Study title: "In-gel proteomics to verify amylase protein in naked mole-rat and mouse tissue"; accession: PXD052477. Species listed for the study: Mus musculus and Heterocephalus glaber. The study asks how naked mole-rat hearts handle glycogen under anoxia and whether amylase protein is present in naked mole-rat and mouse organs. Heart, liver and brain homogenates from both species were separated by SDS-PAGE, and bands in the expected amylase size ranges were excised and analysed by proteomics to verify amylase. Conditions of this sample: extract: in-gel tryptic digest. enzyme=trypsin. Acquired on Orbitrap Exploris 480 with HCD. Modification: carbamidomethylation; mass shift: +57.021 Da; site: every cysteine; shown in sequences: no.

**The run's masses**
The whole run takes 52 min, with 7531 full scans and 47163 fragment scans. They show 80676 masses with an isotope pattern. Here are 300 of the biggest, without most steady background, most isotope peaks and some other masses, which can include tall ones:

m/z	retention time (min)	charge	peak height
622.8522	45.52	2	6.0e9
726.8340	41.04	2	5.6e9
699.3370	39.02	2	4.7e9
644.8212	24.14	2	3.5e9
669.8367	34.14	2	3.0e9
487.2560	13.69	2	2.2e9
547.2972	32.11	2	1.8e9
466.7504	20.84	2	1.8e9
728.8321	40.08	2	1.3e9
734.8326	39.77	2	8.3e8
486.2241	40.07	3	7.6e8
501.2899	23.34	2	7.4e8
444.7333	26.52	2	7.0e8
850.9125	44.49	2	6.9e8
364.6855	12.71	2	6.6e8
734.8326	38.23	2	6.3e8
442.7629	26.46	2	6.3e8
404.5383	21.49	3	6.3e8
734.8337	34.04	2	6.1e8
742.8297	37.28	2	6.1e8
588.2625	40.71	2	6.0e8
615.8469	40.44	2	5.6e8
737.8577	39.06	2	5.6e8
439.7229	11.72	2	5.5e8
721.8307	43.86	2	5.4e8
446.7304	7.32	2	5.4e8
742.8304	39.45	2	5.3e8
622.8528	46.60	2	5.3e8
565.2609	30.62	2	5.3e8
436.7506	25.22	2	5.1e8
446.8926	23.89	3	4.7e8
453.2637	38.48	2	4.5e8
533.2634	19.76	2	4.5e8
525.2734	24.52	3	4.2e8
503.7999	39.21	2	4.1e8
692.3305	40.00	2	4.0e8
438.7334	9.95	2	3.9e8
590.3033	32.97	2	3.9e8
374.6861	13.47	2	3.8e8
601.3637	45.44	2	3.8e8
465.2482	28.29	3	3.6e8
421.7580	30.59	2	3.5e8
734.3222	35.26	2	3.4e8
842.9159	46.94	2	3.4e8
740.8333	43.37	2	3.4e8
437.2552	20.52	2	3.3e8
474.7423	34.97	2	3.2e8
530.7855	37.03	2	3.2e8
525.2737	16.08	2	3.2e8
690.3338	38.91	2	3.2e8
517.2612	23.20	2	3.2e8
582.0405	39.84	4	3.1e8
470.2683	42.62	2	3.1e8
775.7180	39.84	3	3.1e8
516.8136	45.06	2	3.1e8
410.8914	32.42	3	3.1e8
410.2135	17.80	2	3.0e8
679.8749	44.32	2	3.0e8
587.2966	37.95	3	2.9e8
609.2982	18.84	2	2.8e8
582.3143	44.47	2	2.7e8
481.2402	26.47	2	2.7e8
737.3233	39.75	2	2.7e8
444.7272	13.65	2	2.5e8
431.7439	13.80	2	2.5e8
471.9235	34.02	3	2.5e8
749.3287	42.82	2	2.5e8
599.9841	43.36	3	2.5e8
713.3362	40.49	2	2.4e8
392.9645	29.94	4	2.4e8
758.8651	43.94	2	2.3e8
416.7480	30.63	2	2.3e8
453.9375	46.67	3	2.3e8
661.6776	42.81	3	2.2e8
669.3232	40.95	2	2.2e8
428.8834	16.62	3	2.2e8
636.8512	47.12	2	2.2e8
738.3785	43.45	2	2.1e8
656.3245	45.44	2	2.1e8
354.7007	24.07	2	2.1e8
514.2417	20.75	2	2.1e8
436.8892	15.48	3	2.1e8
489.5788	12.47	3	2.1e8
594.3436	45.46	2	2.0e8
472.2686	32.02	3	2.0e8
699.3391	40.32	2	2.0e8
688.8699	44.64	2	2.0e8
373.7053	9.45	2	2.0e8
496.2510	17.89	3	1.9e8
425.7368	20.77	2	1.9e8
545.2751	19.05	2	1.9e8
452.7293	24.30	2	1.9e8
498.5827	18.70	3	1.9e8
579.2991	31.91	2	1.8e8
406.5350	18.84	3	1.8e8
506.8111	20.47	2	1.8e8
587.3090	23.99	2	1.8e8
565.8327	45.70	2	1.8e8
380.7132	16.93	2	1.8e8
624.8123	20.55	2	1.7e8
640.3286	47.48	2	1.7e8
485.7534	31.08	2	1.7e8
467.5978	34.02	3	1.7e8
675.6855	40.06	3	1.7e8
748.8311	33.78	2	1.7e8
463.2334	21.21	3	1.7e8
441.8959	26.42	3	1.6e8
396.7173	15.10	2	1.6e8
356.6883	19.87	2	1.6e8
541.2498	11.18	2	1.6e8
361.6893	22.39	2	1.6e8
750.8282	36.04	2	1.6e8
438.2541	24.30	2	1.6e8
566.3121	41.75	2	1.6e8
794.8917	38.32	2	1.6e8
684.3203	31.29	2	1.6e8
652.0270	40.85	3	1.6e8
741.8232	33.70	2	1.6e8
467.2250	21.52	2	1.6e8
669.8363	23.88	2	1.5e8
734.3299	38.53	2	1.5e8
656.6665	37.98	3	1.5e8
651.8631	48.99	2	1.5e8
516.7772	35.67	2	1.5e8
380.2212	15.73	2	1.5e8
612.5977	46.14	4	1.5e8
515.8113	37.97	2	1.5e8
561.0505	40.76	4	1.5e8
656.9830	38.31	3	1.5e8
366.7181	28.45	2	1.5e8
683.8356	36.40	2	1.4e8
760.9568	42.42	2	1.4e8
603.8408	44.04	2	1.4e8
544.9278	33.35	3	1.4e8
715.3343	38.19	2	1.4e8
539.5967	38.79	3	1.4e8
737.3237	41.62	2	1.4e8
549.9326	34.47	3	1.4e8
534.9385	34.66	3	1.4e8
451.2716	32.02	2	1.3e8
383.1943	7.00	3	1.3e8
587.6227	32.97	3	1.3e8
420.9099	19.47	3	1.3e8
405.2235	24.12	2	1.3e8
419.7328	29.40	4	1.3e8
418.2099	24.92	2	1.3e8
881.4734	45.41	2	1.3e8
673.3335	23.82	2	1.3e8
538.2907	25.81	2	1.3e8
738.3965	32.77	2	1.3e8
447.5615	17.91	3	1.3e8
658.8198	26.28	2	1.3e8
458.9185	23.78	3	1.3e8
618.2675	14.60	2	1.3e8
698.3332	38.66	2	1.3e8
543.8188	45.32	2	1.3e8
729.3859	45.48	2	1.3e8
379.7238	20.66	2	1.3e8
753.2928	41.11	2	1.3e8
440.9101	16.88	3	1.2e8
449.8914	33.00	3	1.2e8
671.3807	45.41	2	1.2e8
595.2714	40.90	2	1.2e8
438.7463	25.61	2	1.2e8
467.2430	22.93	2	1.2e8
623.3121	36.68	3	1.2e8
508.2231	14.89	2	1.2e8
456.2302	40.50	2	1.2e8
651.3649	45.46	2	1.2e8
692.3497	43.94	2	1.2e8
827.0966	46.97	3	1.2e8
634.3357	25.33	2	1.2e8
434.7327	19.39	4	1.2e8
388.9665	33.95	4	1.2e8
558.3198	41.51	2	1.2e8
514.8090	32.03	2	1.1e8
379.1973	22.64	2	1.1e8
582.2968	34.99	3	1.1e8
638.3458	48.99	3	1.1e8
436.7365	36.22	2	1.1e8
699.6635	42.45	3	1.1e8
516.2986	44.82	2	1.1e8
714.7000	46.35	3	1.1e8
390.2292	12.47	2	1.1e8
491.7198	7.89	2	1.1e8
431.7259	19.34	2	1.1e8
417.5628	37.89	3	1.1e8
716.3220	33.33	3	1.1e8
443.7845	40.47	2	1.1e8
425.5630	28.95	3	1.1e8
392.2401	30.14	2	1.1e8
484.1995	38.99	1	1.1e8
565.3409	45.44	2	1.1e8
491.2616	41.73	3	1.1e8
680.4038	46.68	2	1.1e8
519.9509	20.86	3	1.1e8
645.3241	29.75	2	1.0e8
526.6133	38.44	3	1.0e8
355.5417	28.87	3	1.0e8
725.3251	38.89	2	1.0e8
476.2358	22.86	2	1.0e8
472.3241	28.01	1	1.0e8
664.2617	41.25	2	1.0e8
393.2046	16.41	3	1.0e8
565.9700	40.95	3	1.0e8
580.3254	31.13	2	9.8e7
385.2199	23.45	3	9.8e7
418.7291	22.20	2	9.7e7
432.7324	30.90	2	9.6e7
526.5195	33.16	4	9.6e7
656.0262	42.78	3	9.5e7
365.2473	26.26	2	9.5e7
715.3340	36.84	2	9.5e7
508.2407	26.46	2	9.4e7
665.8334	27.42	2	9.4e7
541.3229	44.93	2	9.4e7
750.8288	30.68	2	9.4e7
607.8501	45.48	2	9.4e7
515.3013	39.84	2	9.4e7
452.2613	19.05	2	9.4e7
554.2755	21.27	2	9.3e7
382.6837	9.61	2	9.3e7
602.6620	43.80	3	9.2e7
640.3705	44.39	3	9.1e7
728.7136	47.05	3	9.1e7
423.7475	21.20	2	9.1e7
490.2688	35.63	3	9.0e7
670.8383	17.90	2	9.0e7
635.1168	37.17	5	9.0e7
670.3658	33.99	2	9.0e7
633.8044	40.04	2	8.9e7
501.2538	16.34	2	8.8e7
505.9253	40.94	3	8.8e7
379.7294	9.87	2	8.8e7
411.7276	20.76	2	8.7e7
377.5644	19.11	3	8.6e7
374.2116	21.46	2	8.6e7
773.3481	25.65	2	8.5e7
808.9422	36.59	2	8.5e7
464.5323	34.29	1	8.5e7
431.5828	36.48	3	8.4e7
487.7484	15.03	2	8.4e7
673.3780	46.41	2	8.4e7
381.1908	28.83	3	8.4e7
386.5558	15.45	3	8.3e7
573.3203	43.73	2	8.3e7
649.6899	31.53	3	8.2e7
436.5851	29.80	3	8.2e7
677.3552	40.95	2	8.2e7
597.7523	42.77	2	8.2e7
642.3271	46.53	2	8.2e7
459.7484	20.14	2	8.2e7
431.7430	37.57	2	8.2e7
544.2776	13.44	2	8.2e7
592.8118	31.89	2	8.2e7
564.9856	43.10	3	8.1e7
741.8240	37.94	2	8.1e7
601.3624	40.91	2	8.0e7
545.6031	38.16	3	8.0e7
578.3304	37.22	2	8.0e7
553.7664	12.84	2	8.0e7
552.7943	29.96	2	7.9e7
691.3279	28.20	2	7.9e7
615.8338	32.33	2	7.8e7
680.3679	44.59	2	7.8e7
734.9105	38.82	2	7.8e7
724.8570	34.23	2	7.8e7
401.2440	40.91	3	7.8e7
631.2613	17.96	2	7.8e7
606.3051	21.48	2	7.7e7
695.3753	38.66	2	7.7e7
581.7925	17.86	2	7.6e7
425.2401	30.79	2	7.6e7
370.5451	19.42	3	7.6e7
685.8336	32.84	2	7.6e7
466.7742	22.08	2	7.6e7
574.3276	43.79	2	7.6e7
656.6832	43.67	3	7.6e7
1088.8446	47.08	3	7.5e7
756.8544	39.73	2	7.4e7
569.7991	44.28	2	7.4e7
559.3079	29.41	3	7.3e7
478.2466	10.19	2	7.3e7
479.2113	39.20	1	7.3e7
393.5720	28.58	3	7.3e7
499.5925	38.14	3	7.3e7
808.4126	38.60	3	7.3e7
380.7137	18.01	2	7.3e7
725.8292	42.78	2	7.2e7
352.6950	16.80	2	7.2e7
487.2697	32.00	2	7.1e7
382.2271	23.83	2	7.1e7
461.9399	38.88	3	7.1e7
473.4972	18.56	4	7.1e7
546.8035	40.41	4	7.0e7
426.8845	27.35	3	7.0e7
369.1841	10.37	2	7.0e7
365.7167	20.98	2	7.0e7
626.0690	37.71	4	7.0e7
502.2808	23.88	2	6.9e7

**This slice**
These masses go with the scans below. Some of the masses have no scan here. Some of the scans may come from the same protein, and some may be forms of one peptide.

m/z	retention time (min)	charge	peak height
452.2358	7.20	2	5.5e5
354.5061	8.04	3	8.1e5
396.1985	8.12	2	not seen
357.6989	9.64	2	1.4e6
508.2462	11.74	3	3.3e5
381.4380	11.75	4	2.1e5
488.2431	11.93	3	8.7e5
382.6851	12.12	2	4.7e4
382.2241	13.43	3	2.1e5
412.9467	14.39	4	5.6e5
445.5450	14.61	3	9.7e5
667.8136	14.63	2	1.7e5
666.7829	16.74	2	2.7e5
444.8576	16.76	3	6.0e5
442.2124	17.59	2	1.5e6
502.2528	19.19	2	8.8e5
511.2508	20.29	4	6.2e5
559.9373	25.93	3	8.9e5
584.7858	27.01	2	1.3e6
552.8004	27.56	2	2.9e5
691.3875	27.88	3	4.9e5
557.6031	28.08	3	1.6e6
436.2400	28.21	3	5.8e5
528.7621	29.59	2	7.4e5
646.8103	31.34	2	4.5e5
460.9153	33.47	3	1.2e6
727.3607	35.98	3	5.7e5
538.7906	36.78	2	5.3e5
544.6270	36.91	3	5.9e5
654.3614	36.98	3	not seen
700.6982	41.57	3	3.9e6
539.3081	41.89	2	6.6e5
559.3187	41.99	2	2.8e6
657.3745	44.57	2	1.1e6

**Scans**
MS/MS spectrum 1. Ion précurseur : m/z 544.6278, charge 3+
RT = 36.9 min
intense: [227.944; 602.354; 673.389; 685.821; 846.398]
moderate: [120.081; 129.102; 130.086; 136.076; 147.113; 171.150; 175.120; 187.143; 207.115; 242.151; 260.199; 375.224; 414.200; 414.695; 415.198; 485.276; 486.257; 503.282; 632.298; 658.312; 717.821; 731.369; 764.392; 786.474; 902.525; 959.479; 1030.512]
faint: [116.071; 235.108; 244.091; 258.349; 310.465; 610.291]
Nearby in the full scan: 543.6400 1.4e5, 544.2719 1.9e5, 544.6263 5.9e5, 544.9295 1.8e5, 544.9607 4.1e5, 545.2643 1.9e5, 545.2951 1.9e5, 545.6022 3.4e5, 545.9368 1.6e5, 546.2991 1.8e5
Peptide: STTRADVDLAVQDLK
P(correct): 99%
Matched peaks:
147.113: y1 +K
260.199: y2 +L
375.224: y3 +D
503.282: y4 +Q
602.354: y5 +V
673.389: y6 +A
786.474: y7 +L
632.298: b6
731.369: b7 +V
846.398: b8 +D
959.479: b9 +L
1030.512: b10 +A
129.102: y1-H2O
130.086: y1-NH3
485.276: y4-H2O
486.257: y4-NH3
414.695: b8-H2O^2+
244.091: QD internal
414.200: AVQD internal
415.198: b8-H2O^2+ isotope

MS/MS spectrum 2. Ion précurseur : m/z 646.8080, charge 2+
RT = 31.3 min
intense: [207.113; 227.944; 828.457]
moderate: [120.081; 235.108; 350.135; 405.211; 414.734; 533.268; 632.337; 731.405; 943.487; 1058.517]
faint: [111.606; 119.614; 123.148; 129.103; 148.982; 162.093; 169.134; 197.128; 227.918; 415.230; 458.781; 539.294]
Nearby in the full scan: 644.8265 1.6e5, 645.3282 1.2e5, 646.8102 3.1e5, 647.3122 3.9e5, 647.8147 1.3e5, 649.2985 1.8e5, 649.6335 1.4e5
Peptide: SFDDPVVQTER
P(correct): 99%
Matched peaks:
405.211: y3 +TER
533.268: y4 +Q
632.337: y5 +V
731.405: y6 +V
828.457: y7 +P
414.734: y7^2+
943.487: y8 +D
1058.517: y9 +D
235.108: b2 +SF
350.135: b3 +D
207.113: a2
169.134: PV-CO internal
197.128: PV internal
120.081: immonium F

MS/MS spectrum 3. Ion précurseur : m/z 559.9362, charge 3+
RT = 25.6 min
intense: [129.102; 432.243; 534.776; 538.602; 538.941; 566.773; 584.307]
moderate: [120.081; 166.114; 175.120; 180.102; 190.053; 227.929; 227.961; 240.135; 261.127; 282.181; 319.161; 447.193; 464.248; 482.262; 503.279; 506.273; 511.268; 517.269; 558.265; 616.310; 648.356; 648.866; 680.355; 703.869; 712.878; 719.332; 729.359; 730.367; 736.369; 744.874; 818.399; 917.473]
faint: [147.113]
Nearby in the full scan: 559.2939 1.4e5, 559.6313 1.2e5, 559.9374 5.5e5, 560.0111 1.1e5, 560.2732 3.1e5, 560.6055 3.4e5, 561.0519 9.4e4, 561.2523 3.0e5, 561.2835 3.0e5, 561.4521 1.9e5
Peptide: [+42.0106]-M[+15.9949]EKVPGEM[+15.9949]EIERR
P(correct): 99%
Matched peaks:
175.120: y1 +R
166.114: y2^2+ +R
566.773: y9^2+
616.310: y10^2+ +V
680.355: y11^2+ +K
744.874: y12^2+ +E
190.053: b1 +[+42.0106]-M[+15.9949]
447.193: b3 +EK
534.776: y9-CH4SO^2+
558.265: y9-NH3^2+
584.307: y10-CH4SO^2+
648.356: y11-CH4SO^2+
712.878: y12-CH4SO^2+
736.369: y12-NH3^2+
482.262: b4-CH4SO
538.602: p-CH4SO^3+
538.941: p-CH4SO^3+ isotope

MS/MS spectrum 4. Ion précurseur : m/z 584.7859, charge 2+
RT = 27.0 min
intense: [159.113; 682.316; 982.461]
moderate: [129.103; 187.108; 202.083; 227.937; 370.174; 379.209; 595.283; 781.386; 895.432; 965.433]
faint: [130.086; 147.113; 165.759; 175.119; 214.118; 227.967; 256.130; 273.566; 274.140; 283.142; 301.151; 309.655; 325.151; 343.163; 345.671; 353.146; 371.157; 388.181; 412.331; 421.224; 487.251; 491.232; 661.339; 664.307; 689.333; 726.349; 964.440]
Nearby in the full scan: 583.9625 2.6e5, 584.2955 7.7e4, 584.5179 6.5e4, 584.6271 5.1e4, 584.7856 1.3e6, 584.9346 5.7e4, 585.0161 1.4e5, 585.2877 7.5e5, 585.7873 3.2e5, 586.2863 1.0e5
Peptide: SVSNVSSEFGR
P(correct): 99%
Matched peaks:
175.119: y1 +R
379.209: y3 +FG
595.283: y5 +SE
682.316: y6 +S
781.386: y7 +V
895.432: y8 +N
982.461: y9 +S
187.108: b2 +SV
274.140: b3 +S
388.181: b4 +N
487.251: b5 +V
664.307: y6-H2O
965.433: y9-NH3
256.130: b3-H2O
370.174: b4-H2O
371.157: b4-NH3
159.113: a2
202.083: SN internal
214.118: NV internal
283.142: VSN-H2O internal
301.151: VSN internal

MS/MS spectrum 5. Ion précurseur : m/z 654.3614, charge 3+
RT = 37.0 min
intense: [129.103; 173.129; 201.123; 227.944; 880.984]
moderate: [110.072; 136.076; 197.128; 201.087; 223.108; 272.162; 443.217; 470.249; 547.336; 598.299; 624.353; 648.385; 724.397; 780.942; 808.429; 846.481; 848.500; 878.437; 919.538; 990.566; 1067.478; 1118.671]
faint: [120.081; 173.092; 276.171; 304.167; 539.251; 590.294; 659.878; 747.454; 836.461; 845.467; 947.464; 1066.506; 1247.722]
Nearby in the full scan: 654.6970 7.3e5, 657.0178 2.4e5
Peptide: TVAELEAEKAATVTPFRK
P(correct): 99%
Matched peaks:
547.336: y4
648.385: y5 +T
747.454: y6 +V
848.500: y7 +T
919.538: y8 +A
990.566: y9 +A
1118.671: y10 +K
1247.722: y11 +E
624.353: y11^2+
659.878: y12^2+ +A
724.397: y13^2+ +E
780.942: y14^2+ +L
845.467: y15^2+ +E
880.984: y16^2+ +A
201.123: b2 +TV
272.162: b3 +A
129.103: y1-H2O
836.461: y15-H2O^2+
173.129: a2
173.092: AT internal
201.087: AE internal
443.217: AELE internal
120.081: immonium F

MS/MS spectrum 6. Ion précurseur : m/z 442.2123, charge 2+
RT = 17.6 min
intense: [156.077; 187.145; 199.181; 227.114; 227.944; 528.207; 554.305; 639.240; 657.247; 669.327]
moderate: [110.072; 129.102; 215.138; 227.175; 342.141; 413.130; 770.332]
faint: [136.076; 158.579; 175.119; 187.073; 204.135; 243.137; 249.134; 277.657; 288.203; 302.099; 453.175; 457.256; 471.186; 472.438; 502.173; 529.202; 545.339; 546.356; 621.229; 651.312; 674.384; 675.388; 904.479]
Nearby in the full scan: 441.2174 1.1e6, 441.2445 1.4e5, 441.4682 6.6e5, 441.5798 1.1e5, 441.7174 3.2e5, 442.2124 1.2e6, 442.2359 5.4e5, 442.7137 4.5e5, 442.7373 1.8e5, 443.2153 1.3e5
Peptide: no peptide assigned

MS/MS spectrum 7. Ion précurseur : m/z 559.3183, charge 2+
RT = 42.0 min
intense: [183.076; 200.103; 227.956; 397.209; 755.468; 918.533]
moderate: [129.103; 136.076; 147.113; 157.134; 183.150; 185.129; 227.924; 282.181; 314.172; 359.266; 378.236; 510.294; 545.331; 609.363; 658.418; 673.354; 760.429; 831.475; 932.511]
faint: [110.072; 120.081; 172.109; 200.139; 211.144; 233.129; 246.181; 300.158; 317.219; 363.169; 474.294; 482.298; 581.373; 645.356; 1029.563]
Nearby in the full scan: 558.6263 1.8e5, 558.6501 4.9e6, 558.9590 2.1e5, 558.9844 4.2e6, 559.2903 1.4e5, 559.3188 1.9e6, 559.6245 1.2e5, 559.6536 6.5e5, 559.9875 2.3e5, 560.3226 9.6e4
Peptide: AQYPIADLVK
P(correct): 99%
Matched peaks:
147.113: y1 +K
246.181: y2 +V
359.266: y3 +L
474.294: y4 +D
545.331: y5 +A
658.418: y6 +I
755.468: y7 +P
378.236: y7^2+
918.533: y8 +Y
200.103: b2 +AQ
363.169: b3 +Y
129.103: y1-H2O
1029.563: y9-NH3
183.076: b2-NH3
172.109: a2
157.134: IA-CO internal
183.150: PI-CO internal
185.129: IA internal
211.144: PI internal
282.181: PIA internal
300.158: IAD internal
397.209: PIAD internal
510.294: PIADL internal
609.363: PIADLV internal
136.076: immonium Y

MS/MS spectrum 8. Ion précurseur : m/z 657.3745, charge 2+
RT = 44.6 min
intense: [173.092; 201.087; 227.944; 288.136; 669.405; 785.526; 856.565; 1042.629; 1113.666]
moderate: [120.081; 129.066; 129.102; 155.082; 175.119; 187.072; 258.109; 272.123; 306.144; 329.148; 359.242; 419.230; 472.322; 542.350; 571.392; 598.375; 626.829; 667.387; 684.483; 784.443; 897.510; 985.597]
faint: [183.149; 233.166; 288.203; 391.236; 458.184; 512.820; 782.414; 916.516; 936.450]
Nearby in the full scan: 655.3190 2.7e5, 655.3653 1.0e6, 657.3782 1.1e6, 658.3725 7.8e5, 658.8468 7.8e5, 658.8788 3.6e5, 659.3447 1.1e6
Peptide: AEAGEATLVLLAR
P(correct): 99%
Matched peaks:
175.119: y1 +R
359.242: y3 +LA
472.322: y4 +L
571.392: y5 +V
684.483: y6 +L
785.526: y7 +T
856.565: y8 +A
985.597: y9 +E
1042.629: y10 +G
1113.666: y11 +A
201.087: b2 +AE
272.123: b3 +A
329.148: b4 +G
458.184: b5 +E
512.820: y10-H2O^2+
173.092: a2
129.066: AG internal
187.072: GE internal
258.109: EAG internal

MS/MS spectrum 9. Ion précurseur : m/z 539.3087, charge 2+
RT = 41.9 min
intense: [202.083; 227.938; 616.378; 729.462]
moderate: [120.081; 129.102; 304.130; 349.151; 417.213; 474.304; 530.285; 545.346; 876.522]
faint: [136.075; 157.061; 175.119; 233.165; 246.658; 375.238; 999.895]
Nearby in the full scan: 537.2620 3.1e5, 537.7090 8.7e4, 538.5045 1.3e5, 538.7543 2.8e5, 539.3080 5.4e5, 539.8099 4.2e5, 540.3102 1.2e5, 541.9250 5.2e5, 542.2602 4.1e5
Peptide: SNFIAAVSIR
P(correct): 99%
Matched peaks:
175.119: y1 +R
375.238: y3 +SI
474.304: y4 +V
545.346: y5 +A
616.378: y6 +A
729.462: y7 +I
202.083: b2 +SN
349.151: b3 +F
120.081: immonium F

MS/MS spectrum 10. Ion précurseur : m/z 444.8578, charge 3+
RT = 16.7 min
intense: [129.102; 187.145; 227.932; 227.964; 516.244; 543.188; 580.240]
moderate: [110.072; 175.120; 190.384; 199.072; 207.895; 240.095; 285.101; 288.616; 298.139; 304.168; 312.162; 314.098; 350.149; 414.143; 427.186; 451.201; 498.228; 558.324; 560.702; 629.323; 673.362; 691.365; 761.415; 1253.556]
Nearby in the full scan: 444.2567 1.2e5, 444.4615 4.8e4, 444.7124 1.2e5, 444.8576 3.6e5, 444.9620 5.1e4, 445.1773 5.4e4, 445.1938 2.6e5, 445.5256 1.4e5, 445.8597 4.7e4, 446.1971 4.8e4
Peptide: HM[+15.9949]EEPLEM[+15.9949]ER
P(correct): 99%
Matched peaks:
175.120: y1 +R
451.201: y3 +M[+15.9949]E
580.240: y4 +E
285.101: b2 +HM[+15.9949]
414.143: b3 +E
543.188: b4 +E
516.244: y4-CH4SO
629.323: y5-CH4SO
350.149: b3-CH4SO
110.072: immonium H

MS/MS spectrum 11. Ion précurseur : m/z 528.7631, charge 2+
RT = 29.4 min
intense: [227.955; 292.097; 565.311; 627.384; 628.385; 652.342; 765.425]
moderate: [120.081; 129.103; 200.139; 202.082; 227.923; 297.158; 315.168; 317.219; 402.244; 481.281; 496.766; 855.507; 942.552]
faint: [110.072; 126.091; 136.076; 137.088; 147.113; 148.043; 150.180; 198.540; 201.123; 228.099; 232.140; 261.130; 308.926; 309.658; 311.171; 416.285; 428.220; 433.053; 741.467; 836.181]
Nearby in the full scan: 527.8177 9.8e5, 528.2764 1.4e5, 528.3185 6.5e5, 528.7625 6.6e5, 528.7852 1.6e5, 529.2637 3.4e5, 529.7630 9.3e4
Peptide: SGM[+15.9949]LSYGLGR
P(correct): 99%
Matched peaks:
232.140: y2 +GR
402.244: y4 +GL
565.311: y5 +Y
652.342: y6 +S
765.425: y7 +L
292.097: b3 +SGM[+15.9949]
228.099: b3-CH4SO
201.123: LS internal
136.076: immonium Y

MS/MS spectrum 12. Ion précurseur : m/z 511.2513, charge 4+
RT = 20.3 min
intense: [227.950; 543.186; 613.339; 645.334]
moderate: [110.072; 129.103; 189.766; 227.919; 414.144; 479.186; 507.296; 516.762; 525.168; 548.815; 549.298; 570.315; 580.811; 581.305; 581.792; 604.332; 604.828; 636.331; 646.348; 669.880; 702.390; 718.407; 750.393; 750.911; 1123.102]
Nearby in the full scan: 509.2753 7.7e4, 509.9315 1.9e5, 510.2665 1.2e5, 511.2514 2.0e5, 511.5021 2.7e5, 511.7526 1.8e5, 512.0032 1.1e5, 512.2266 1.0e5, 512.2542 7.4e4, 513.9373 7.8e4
Peptide: HM[+15.9949]EEPLEM[+15.9949]ERSPQLRK
P(correct): 90%
Matched peaks:
507.296: y8^2+
580.811: y9^2+ +M[+15.9949]
645.334: y10^2+ +E
750.393: y12^2+ +PL
414.144: b3 +HM[+15.9949]E
543.186: b4 +E
129.103: y1-H2O
548.815: y9-CH4SO^2+
613.339: y10-CH4SO^2+
636.331: y10-H2O^2+
718.407: y12-CH4SO^2+
479.186: b4-CH4SO
525.168: b4-H2O
110.072: immonium H

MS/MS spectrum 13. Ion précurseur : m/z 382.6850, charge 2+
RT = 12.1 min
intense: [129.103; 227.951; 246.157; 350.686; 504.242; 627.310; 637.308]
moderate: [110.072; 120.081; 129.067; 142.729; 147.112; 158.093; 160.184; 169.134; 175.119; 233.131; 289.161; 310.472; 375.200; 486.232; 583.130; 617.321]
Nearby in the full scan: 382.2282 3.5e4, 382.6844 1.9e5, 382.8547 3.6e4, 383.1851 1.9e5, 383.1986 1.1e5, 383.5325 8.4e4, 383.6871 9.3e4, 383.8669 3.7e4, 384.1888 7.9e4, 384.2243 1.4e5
Peptide: no confident match

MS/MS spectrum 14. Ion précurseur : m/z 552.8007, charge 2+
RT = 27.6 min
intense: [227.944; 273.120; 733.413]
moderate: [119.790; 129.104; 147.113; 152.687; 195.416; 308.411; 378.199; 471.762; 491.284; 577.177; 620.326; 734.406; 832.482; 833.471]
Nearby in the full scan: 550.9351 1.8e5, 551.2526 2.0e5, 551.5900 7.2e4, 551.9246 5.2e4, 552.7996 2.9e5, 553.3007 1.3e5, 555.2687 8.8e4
Peptide: SGQVLEISGSK
P(correct): 99%
Matched peaks:
147.113: y1 +K
378.199: y4 +SGS
491.284: y5 +I
620.326: y6 +E
733.413: y7 +L
832.482: y8 +V
273.120: b3 +SGQ
129.104: y1-H2O
471.762: y9-H2O^2+

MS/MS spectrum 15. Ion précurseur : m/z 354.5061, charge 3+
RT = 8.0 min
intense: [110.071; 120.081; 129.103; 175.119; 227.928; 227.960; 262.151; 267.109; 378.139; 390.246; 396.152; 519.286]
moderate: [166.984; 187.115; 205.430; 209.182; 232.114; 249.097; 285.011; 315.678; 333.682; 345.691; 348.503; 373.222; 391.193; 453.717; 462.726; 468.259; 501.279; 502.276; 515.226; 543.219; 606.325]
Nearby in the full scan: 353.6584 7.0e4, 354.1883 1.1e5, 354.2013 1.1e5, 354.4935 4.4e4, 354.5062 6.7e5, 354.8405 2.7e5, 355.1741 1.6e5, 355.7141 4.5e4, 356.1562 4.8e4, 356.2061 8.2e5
Peptide: HEEFEKSR
P(correct): 99%
Matched peaks:
175.119: y1 +R
262.151: y2 +S
390.246: y3 +K
519.286: y4 +E
333.682: y5^2+ +F
462.726: y7^2+ +EE
267.109: b2 +HE
396.152: b3 +E
543.219: b4 +F
373.222: y3-NH3
187.115: y3-NH3^2+
501.279: y4-H2O
453.717: y7-H2O^2+
249.097: b2-H2O
378.139: b3-H2O
515.226: a4
348.503: p-H2O^3+
110.071: immonium H
120.081: immonium F

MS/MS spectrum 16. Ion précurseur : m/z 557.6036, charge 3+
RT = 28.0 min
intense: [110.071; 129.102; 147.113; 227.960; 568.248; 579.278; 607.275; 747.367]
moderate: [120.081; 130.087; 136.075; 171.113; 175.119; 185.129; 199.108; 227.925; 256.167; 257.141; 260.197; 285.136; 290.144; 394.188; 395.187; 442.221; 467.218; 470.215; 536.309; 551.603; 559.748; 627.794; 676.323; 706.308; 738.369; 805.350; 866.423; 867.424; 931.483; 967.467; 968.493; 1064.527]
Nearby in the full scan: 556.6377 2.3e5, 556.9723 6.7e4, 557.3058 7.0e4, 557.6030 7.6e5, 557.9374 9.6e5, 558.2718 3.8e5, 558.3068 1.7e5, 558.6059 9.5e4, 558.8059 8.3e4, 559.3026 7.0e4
Peptide: HFQGHPTQSDFELK
P(correct): 99%
Matched peaks:
147.113: y1 +K
260.197: y2 +L
536.309: y4 +FE
738.369: y6 +SD
866.423: y7 +Q
967.467: y8 +T
1064.527: y9 +P
285.136: b2 +HF
470.215: b4 +QG
607.275: b5 +H
467.218: b8^2+ +PTQ
568.248: b10^2+ +SD
706.308: b12^2+ +FE
129.102: y1-H2O
130.087: y1-NH3
395.187: b3-H2O
394.188: b7-H2O^2+
257.141: a2
442.221: a4
579.278: a5
551.603: p-H2O^3+
171.113: PT-CO internal
199.108: PT internal
110.071: immonium H
120.081: immonium F
867.424: y7 isotope

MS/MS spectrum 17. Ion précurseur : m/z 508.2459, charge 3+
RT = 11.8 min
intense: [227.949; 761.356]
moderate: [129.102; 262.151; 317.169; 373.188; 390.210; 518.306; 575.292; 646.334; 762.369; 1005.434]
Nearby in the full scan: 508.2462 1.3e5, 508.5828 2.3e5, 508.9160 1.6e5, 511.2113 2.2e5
Peptide: ARFEAADEDKQSR
P(correct): 99%
Matched peaks:
262.151: y2 +SR
390.210: y3 +Q
518.306: y4 +K
317.169: y5^2+ +D
762.369: y6 +E
575.292: b5
646.334: b6 +A
761.356: b7 +D
1005.434: b9 +ED
373.188: y3-NH3

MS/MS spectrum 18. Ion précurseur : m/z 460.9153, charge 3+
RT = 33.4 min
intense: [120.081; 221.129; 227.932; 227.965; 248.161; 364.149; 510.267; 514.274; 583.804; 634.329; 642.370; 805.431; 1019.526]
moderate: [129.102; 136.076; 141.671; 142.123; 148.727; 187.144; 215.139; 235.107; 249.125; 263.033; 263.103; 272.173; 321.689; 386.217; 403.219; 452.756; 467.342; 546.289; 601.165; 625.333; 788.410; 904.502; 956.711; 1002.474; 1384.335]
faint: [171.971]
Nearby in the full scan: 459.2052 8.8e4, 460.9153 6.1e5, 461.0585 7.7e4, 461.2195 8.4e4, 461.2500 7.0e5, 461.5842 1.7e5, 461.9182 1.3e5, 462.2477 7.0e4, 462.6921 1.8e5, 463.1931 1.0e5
Peptide: ITFDVYKQNPR
P(correct): 99%
Matched peaks:
272.173: y2 +PR
386.217: y3 +N
514.274: y4 +Q
642.370: y5 +K
321.689: y5^2+
805.431: y6 +Y
403.219: y6^2+
904.502: y7 +V
452.756: y7^2+
1019.526: y8 +D
510.267: y8^2+
583.804: y9^2+ +F
634.329: y10^2+ +T
215.139: b2 +IT
249.125: y4-NH3^2+
625.333: y5-NH3
788.410: y6-NH3
546.289: b9-H2O^2+
187.144: a2
235.107: FD-CO internal
263.103: FD internal
364.149: TFD internal
120.081: immonium F
136.076: immonium Y

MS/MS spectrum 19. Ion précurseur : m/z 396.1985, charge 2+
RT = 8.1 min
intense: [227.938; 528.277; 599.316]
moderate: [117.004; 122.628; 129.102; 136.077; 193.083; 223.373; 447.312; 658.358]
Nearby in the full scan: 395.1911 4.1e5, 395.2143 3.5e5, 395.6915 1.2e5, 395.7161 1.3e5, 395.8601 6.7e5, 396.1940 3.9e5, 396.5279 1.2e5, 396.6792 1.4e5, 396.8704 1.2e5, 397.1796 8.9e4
Peptide: LREEASS
P(correct): 90%
Matched peaks:
193.083: y2 +SS
528.277: b4
599.316: b5 +A

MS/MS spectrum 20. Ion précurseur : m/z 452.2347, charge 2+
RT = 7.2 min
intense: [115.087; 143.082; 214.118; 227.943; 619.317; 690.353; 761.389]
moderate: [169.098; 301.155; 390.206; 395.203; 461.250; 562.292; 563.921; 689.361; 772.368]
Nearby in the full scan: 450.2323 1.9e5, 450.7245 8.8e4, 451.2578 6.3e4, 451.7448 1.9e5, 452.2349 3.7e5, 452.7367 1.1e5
Peptide: AAAAGTAAGSR
P(correct): 99%
Matched peaks:
390.206: y4
461.250: y5 +A
562.292: y6 +T
619.317: y7 +G
690.353: y8 +A
761.389: y9 +A
143.082: b2 +AA
214.118: b3 +A
301.155: y7-H2O^2+
115.087: a2

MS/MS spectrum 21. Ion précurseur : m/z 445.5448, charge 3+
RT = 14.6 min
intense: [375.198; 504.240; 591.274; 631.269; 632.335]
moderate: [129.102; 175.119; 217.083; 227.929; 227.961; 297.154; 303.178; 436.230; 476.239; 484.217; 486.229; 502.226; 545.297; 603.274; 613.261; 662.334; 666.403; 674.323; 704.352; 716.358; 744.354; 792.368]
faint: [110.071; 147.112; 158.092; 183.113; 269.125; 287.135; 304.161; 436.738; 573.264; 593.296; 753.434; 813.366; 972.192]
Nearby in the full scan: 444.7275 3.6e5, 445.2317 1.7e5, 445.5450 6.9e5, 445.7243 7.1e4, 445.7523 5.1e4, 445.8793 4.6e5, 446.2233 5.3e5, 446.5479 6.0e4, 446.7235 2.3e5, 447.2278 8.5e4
Peptide: ERSEELSEAER
P(correct): 99%
Matched peaks:
175.119: y1 +R
304.161: y2 +E
375.198: y3 +A
504.240: y4 +E
591.274: y5 +S
704.352: y6 +L
502.226: b4
631.269: b5 +E
744.354: b6 +L
158.092: y1-NH3
287.135: y2-NH3
486.229: y4-H2O
573.264: y5-H2O
269.125: b2-NH3
484.217: b4-H2O
613.261: b5-H2O
813.366: b7-H2O
603.274: a5
716.358: a6
217.083: SE internal

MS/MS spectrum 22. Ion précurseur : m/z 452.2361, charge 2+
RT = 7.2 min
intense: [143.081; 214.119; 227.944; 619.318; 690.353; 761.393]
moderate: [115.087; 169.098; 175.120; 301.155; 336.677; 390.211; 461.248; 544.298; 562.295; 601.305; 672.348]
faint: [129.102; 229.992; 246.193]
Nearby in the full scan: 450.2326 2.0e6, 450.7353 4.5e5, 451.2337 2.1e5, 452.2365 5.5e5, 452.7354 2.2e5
The same precursor as scan 20 and at about the same time. Recurring here: scan 20's b2, b3, y4, y5, y6, y7, y8 and y9.
Peptide: AAAAGTAAGSR
P(correct): 99%
Matched peaks:
175.120: y1 +R
390.211: y4 +AGS
461.248: y5 +A
562.295: y6 +T
619.318: y7 +G
690.353: y8 +A
761.393: y9 +A
143.081: b2 +AA
214.119: b3 +A
601.305: y7-H2O
301.155: y7-H2O^2+
672.348: y8-H2O
336.677: y8-H2O^2+
115.087: a2

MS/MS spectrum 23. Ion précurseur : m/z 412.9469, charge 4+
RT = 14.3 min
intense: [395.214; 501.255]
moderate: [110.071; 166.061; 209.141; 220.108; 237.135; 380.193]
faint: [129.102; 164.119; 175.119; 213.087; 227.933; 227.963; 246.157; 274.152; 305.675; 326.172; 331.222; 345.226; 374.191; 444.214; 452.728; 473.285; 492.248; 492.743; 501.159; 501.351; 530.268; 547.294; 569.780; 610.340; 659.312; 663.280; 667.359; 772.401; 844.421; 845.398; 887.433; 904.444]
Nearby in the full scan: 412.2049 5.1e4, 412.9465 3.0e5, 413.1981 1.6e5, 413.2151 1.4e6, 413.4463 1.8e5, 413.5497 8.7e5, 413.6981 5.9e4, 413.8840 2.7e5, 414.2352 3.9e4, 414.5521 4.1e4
Peptide: LKEGEM[+15.9949]M[+15.9949]MGHQVAR
P(correct): 35%
Other candidates: LKEGEM[+15.9949]MM[+15.9949]GHQVAR (prob. 30%); LKEGEMM[+15.9949]M[+15.9949]GHQVAR (prob. 25%)
These differ only in where the modification sits.
Matched peaks, assuming the first:
175.119: y1 +R
246.157: y2 +A
345.226: y3 +V
473.285: y4 +Q
610.340: y5 +H
305.675: y5^2+
667.359: y6 +G
110.071: immonium H

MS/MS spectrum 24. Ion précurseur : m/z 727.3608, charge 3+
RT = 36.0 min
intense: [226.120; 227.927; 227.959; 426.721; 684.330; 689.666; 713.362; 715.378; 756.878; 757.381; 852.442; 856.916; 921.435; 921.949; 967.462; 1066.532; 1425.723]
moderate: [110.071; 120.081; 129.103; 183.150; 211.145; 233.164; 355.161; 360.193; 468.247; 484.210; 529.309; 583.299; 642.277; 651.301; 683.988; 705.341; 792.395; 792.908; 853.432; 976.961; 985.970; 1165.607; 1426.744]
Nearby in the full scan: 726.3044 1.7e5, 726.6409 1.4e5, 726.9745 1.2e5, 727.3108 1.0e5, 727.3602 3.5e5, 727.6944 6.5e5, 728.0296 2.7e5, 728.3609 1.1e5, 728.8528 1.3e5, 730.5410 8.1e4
Peptide: LPQEEASPYVVDHGESGPLR
P(correct): 99%
Matched peaks:
529.309: y5
715.378: y7 +GE
852.442: y8 +H
426.721: y8^2+
967.462: y9 +D
1066.532: y10 +V
1165.607: y11 +V
583.299: y11^2+
1425.723: y13 +PY
713.362: y13^2+
756.878: y14^2+ +S
792.395: y15^2+ +A
856.916: y16^2+ +E
921.435: y17^2+ +E
689.666: y19^3+ +PQ
211.145: b2 +LP
468.247: b4 +QE
976.961: y18-NH3^2+
651.301: b6-NH3
183.150: a2
226.120: PQ internal
355.161: PQE internal
360.193: PYV internal
642.277: PQEEAS internal
110.071: immonium H
757.381: y14^2+ isotope

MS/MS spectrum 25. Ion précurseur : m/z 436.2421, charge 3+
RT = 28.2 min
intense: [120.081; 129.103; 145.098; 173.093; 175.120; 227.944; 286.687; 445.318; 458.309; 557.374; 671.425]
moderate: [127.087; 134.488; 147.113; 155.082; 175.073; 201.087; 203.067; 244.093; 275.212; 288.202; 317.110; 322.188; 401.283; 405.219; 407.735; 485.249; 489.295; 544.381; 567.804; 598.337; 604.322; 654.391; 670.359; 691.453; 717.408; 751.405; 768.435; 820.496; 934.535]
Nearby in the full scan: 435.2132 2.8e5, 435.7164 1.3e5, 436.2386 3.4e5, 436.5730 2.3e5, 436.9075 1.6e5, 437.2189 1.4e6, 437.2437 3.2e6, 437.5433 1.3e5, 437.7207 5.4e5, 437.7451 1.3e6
Peptide: TAAENEFVGLKK
P(correct): 90%
Matched peaks:
147.113: y1 +K
275.212: y2 +K
445.318: y4 +GL
544.381: y5 +V
691.453: y6 +F
820.496: y7 +E
934.535: y8 +N
567.804: y10^2+ +AE
173.093: b2 +TA
129.103: y1-H2O
155.082: b2-H2O
145.098: a2
120.081: immonium F

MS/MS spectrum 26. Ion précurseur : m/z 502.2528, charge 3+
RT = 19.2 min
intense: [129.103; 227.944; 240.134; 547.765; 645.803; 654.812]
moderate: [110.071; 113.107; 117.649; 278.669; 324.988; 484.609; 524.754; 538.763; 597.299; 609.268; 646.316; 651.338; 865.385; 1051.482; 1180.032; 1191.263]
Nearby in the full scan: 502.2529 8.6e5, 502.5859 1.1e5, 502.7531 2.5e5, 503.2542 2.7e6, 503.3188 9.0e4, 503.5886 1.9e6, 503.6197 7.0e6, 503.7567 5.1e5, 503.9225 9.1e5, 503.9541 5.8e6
Peptide: no reliable match

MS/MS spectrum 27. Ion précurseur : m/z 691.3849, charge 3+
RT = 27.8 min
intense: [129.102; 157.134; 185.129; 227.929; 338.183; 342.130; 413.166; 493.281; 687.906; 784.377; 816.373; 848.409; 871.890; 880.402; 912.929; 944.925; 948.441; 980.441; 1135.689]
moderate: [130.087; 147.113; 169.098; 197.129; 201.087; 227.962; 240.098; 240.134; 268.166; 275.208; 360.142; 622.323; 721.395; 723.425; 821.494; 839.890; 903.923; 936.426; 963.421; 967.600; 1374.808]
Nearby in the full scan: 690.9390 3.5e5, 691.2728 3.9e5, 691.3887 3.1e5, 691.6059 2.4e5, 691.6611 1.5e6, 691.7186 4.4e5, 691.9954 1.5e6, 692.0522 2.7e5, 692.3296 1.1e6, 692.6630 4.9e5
Peptide: [+42.0106]-SETAPVAPAAPAPAEKAPVKK
P(correct): 90%
Matched peaks:
147.113: y1 +K
275.208: y2 +K
967.600: y9
1135.689: y11 +PA
1374.808: y14 +PAA
687.906: y14^2+
723.425: y15^2+ +A
821.494: y17^2+ +PV
360.142: b3 +[+42.0106]-SET
129.102: y1-H2O
130.087: y1-NH3
342.130: b3-H2O
413.166: b4-H2O
848.409: b9-H2O
240.134: APA internal
268.166: APV internal

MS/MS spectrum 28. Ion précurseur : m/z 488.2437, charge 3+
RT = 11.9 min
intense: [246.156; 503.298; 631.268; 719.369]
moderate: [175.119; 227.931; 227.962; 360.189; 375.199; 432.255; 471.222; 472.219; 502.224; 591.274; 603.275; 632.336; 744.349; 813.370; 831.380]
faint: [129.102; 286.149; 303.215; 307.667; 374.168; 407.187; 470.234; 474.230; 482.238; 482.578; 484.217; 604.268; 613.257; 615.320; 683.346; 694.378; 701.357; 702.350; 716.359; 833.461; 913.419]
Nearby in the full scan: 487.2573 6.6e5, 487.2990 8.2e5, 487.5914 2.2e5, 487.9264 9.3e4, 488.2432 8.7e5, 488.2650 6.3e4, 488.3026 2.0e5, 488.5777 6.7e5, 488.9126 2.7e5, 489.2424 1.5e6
Relative to scan 21, this peptide measures about 128.10 Da heavier. The peaks in common include that scan's b4, b5 and b6. Moved by the same mass: scan 21's y1 to 303.215 (y2 here), y2 to 432.255 (y3 here), y3 to 503.298 (y4 here), y4 to 632.336 (y5 here), y5 to 719.369 (y6 here).
Peptide: ERSEELSEAERK
P(correct): 99%
Matched peaks:
303.215: y2 +RK
432.255: y3 +E
503.298: y4 +A
632.336: y5 +E
719.369: y6 +S
360.189: y6^2+
286.149: b2 +ER
502.224: b4 +SE
631.268: b5 +E
744.349: b6 +L
831.380: b7 +S
129.102: y1-H2O
615.320: y5-NH3
307.667: y5-H2O^2+
701.357: y6-H2O
702.350: y6-NH3
484.217: b4-H2O
613.257: b5-H2O
813.370: b7-H2O
407.187: b7-H2O^2+
474.230: a4
603.275: a5
716.359: a6
482.238: p-H2O^3+

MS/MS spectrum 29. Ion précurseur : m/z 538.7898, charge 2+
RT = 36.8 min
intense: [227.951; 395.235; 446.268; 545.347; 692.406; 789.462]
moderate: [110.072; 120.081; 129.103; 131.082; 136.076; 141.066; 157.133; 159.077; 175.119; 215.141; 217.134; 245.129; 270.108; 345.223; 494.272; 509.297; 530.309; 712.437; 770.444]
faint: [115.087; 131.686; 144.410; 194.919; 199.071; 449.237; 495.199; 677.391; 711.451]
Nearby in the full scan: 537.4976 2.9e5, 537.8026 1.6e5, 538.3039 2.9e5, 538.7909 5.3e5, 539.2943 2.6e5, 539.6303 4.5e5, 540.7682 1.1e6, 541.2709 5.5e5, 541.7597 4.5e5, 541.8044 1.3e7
Peptide: ASEPFVTGIR
P(correct): 99%
Matched peaks:
175.119: y1 +R
345.223: y3 +GI
446.268: y4 +T
545.347: y5 +V
692.406: y6 +F
789.462: y7 +P
395.235: y7^2+
159.077: b2 +AS
494.272: y9-H2O^2+
141.066: b2-H2O
270.108: b3-H2O
131.082: a2
217.134: PF-CO internal
245.129: PF internal
120.081: immonium F

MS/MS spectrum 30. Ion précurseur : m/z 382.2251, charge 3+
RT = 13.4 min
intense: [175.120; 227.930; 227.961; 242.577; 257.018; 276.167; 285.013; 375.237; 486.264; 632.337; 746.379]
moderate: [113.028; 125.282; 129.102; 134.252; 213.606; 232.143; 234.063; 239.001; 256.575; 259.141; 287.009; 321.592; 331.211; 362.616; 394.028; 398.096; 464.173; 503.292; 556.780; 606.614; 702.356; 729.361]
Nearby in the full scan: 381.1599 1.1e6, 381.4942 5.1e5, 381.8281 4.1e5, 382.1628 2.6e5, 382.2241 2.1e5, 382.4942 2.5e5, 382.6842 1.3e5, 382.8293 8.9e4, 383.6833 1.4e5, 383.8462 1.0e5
Peptide: no confident match

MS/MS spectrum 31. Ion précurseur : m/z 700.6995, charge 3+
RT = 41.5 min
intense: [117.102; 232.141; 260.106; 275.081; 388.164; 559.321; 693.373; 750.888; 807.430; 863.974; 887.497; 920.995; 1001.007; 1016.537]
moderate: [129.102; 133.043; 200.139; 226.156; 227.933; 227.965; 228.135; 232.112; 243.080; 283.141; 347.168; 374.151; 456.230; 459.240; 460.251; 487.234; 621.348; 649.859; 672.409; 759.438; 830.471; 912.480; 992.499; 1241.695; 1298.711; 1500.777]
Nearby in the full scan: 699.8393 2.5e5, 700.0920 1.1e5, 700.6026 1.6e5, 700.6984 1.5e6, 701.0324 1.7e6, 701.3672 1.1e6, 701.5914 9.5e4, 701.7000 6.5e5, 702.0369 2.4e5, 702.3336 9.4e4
Peptide: VCNLIDSGPKEGASIVLDGR
P(correct): 75%
Other candidates: none of these (prob. 25%)
Matched peaks:
232.141: y2 +GR
347.168: y3 +D
460.251: y4 +L
559.321: y5 +V
672.409: y6 +I
759.438: y7 +S
830.471: y8 +A
887.497: y9 +G
1016.537: y10 +E
1241.695: y12 +PK
621.348: y12^2+
1298.711: y13 +G
649.859: y13^2+
693.373: y14^2+ +S
1500.777: y15 +D
750.888: y15^2+
807.430: y16^2+ +I
863.974: y17^2+ +L
920.995: y18^2+ +N
1001.007: y19^2+ +C
260.106: b2 +VC
374.151: b3 +N
487.234: b4 +L
912.480: y18-NH3^2+
992.499: y19-NH3^2+
232.112: a2
459.240: a4
200.139: NL-CO internal
226.156: PK internal
228.135: NL internal
275.081: CN internal
388.164: CNL internal
133.043: immonium C(cam)

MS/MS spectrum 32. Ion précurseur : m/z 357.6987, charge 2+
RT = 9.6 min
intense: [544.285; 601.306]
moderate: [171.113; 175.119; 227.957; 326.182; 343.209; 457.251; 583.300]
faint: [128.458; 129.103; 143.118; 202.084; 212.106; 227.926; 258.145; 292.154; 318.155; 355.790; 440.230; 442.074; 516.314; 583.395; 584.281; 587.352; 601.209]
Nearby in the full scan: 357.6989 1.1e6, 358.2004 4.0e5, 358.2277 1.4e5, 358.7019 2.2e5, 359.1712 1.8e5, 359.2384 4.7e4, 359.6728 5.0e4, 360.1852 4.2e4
Peptide: LGSNPAR
P(correct): 99%
Matched peaks:
175.119: y1 +R
343.209: y3 +PA
457.251: y4 +N
544.285: y5 +S
601.306: y6 +G
171.113: b2 +LG
258.145: b3 +S
326.182: y3-NH3
440.230: y4-NH3
583.300: y6-H2O
584.281: y6-NH3
292.154: y6-H2O^2+
143.118: a2
202.084: SN internal

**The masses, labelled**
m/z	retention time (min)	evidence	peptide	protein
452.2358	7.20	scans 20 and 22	AAAAGTAAGSR	Unc119b
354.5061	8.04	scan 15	HEEFEKSR	Lasp1
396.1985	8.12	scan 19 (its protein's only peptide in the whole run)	LREEASS	hexokinase (G5B184) (rests on one peptide)
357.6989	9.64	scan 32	LGSNPAR	GFM1
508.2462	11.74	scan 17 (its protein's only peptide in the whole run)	ARFEAADEDKQSR	Tmem134 (rests on one peptide)
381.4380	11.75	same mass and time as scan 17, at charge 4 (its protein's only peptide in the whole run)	ARFEAADEDKQSR	Tmem134 (rests on one peptide)
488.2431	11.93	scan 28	ERSEELSEAERK	Cygb
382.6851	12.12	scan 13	unknown	-
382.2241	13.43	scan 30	unknown	-
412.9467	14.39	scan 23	LKEGEM[+15.9949]M[+15.9949]MGHQVAR (site uncertain)	Ptgr1
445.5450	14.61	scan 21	ERSEELSEAER	Cygb
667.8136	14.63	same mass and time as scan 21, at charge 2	ERSEELSEAER	Cygb
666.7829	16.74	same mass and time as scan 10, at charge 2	HM[+15.9949]EEPLEM[+15.9949]ER	Cygb
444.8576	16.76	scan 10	HM[+15.9949]EEPLEM[+15.9949]ER	Cygb
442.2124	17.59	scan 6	unknown	-
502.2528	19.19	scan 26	unknown	-
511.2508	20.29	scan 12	HM[+15.9949]EEPLEM[+15.9949]ERSPQLRK	Cygb
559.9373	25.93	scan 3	[+42.0106]-M[+15.9949]EKVPGEM[+15.9949]EIERR	Cygb
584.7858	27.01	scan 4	SVSNVSSEFGR	Lipid transferase CIDEB (G5B277)
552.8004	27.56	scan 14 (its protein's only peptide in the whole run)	SGQVLEISGSK	ATP6V1B2 (rests on one peptide)
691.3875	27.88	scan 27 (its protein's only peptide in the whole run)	[+42.0106]-SETAPVAPAAPAPAEKAPVKK	Histone H1.3 (A0AAX6T422) (rests on one peptide)
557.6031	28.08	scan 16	HFQGHPTQSDFELK	Ptgr1
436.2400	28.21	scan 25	TAAENEFVGLKK	-
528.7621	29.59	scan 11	SGM[+15.9949]LSYGLGR	Lipid transferase CIDEB (G5B277)
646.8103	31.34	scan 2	SFDDPVVQTER	HSPA4L
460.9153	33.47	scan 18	ITFDVYKQNPR	Lipid transferase CIDEB (G5B277)
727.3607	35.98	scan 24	LPQEEASPYVVDHGESGPLR	Sec24c
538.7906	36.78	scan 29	ASEPFVTGIR	Sec24c
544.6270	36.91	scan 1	STTRADVDLAVQDLK	Selenocysteine lyase (G5BHH1)
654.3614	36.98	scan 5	TVAELEAEKAATVTPFRK	Nnt
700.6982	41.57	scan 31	VCNLIDSGPKEGASIVLDGR (uncertain)	-
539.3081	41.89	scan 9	SNFIAAVSIR	RBKS
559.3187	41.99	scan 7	AQYPIADLVK	Nnt
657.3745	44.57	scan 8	AEAGEATLVLLAR	RBKS

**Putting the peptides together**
- Scans 3, 10, 12, 21 and 28: 5 peptides of Cytoglobin (Cygb, A0A0A7HUC6, Heterocephalus glaber). These scans cover residues 1-25 and 65-80 of its 190 residues.
- Scans 4, 11 and 18: 3 peptides of Lipid transferase CIDEB (GW7_11949, G5B277, Heterocephalus glaber). These scans cover residues 15-25, 113-122 and 134-144 of its 230 residues.
- Scans 5 and 7: 2 peptides of NAD(P) transhydrogenase, mitochondrial (Nnt, A0AAX6PCT0, Heterocephalus glaber). These scans cover residues 454-471 and 940-949 of its 1086 residues.
- Scans 8 and 9: 2 peptides of Ribokinase (RBKS, G5C2Z1, Heterocephalus glaber). These scans cover residues 343-355 and 422-431 of its 450 residues.
- Scans 16 and 23: 2 peptides of 15-oxoprostaglandin 13-reductase (Ptgr1, A0AAX6PE84, Heterocephalus glaber). These scans cover residues 12-25 and 57-70 of its 171 residues.
- Scans 24 and 29: 2 peptides of Protein transport protein Sec24C isoform X4 (Sec24c, A0AAX6T5L0, Heterocephalus glaber). These scans cover residues 366-375 and 430-449 of its 1124 residues.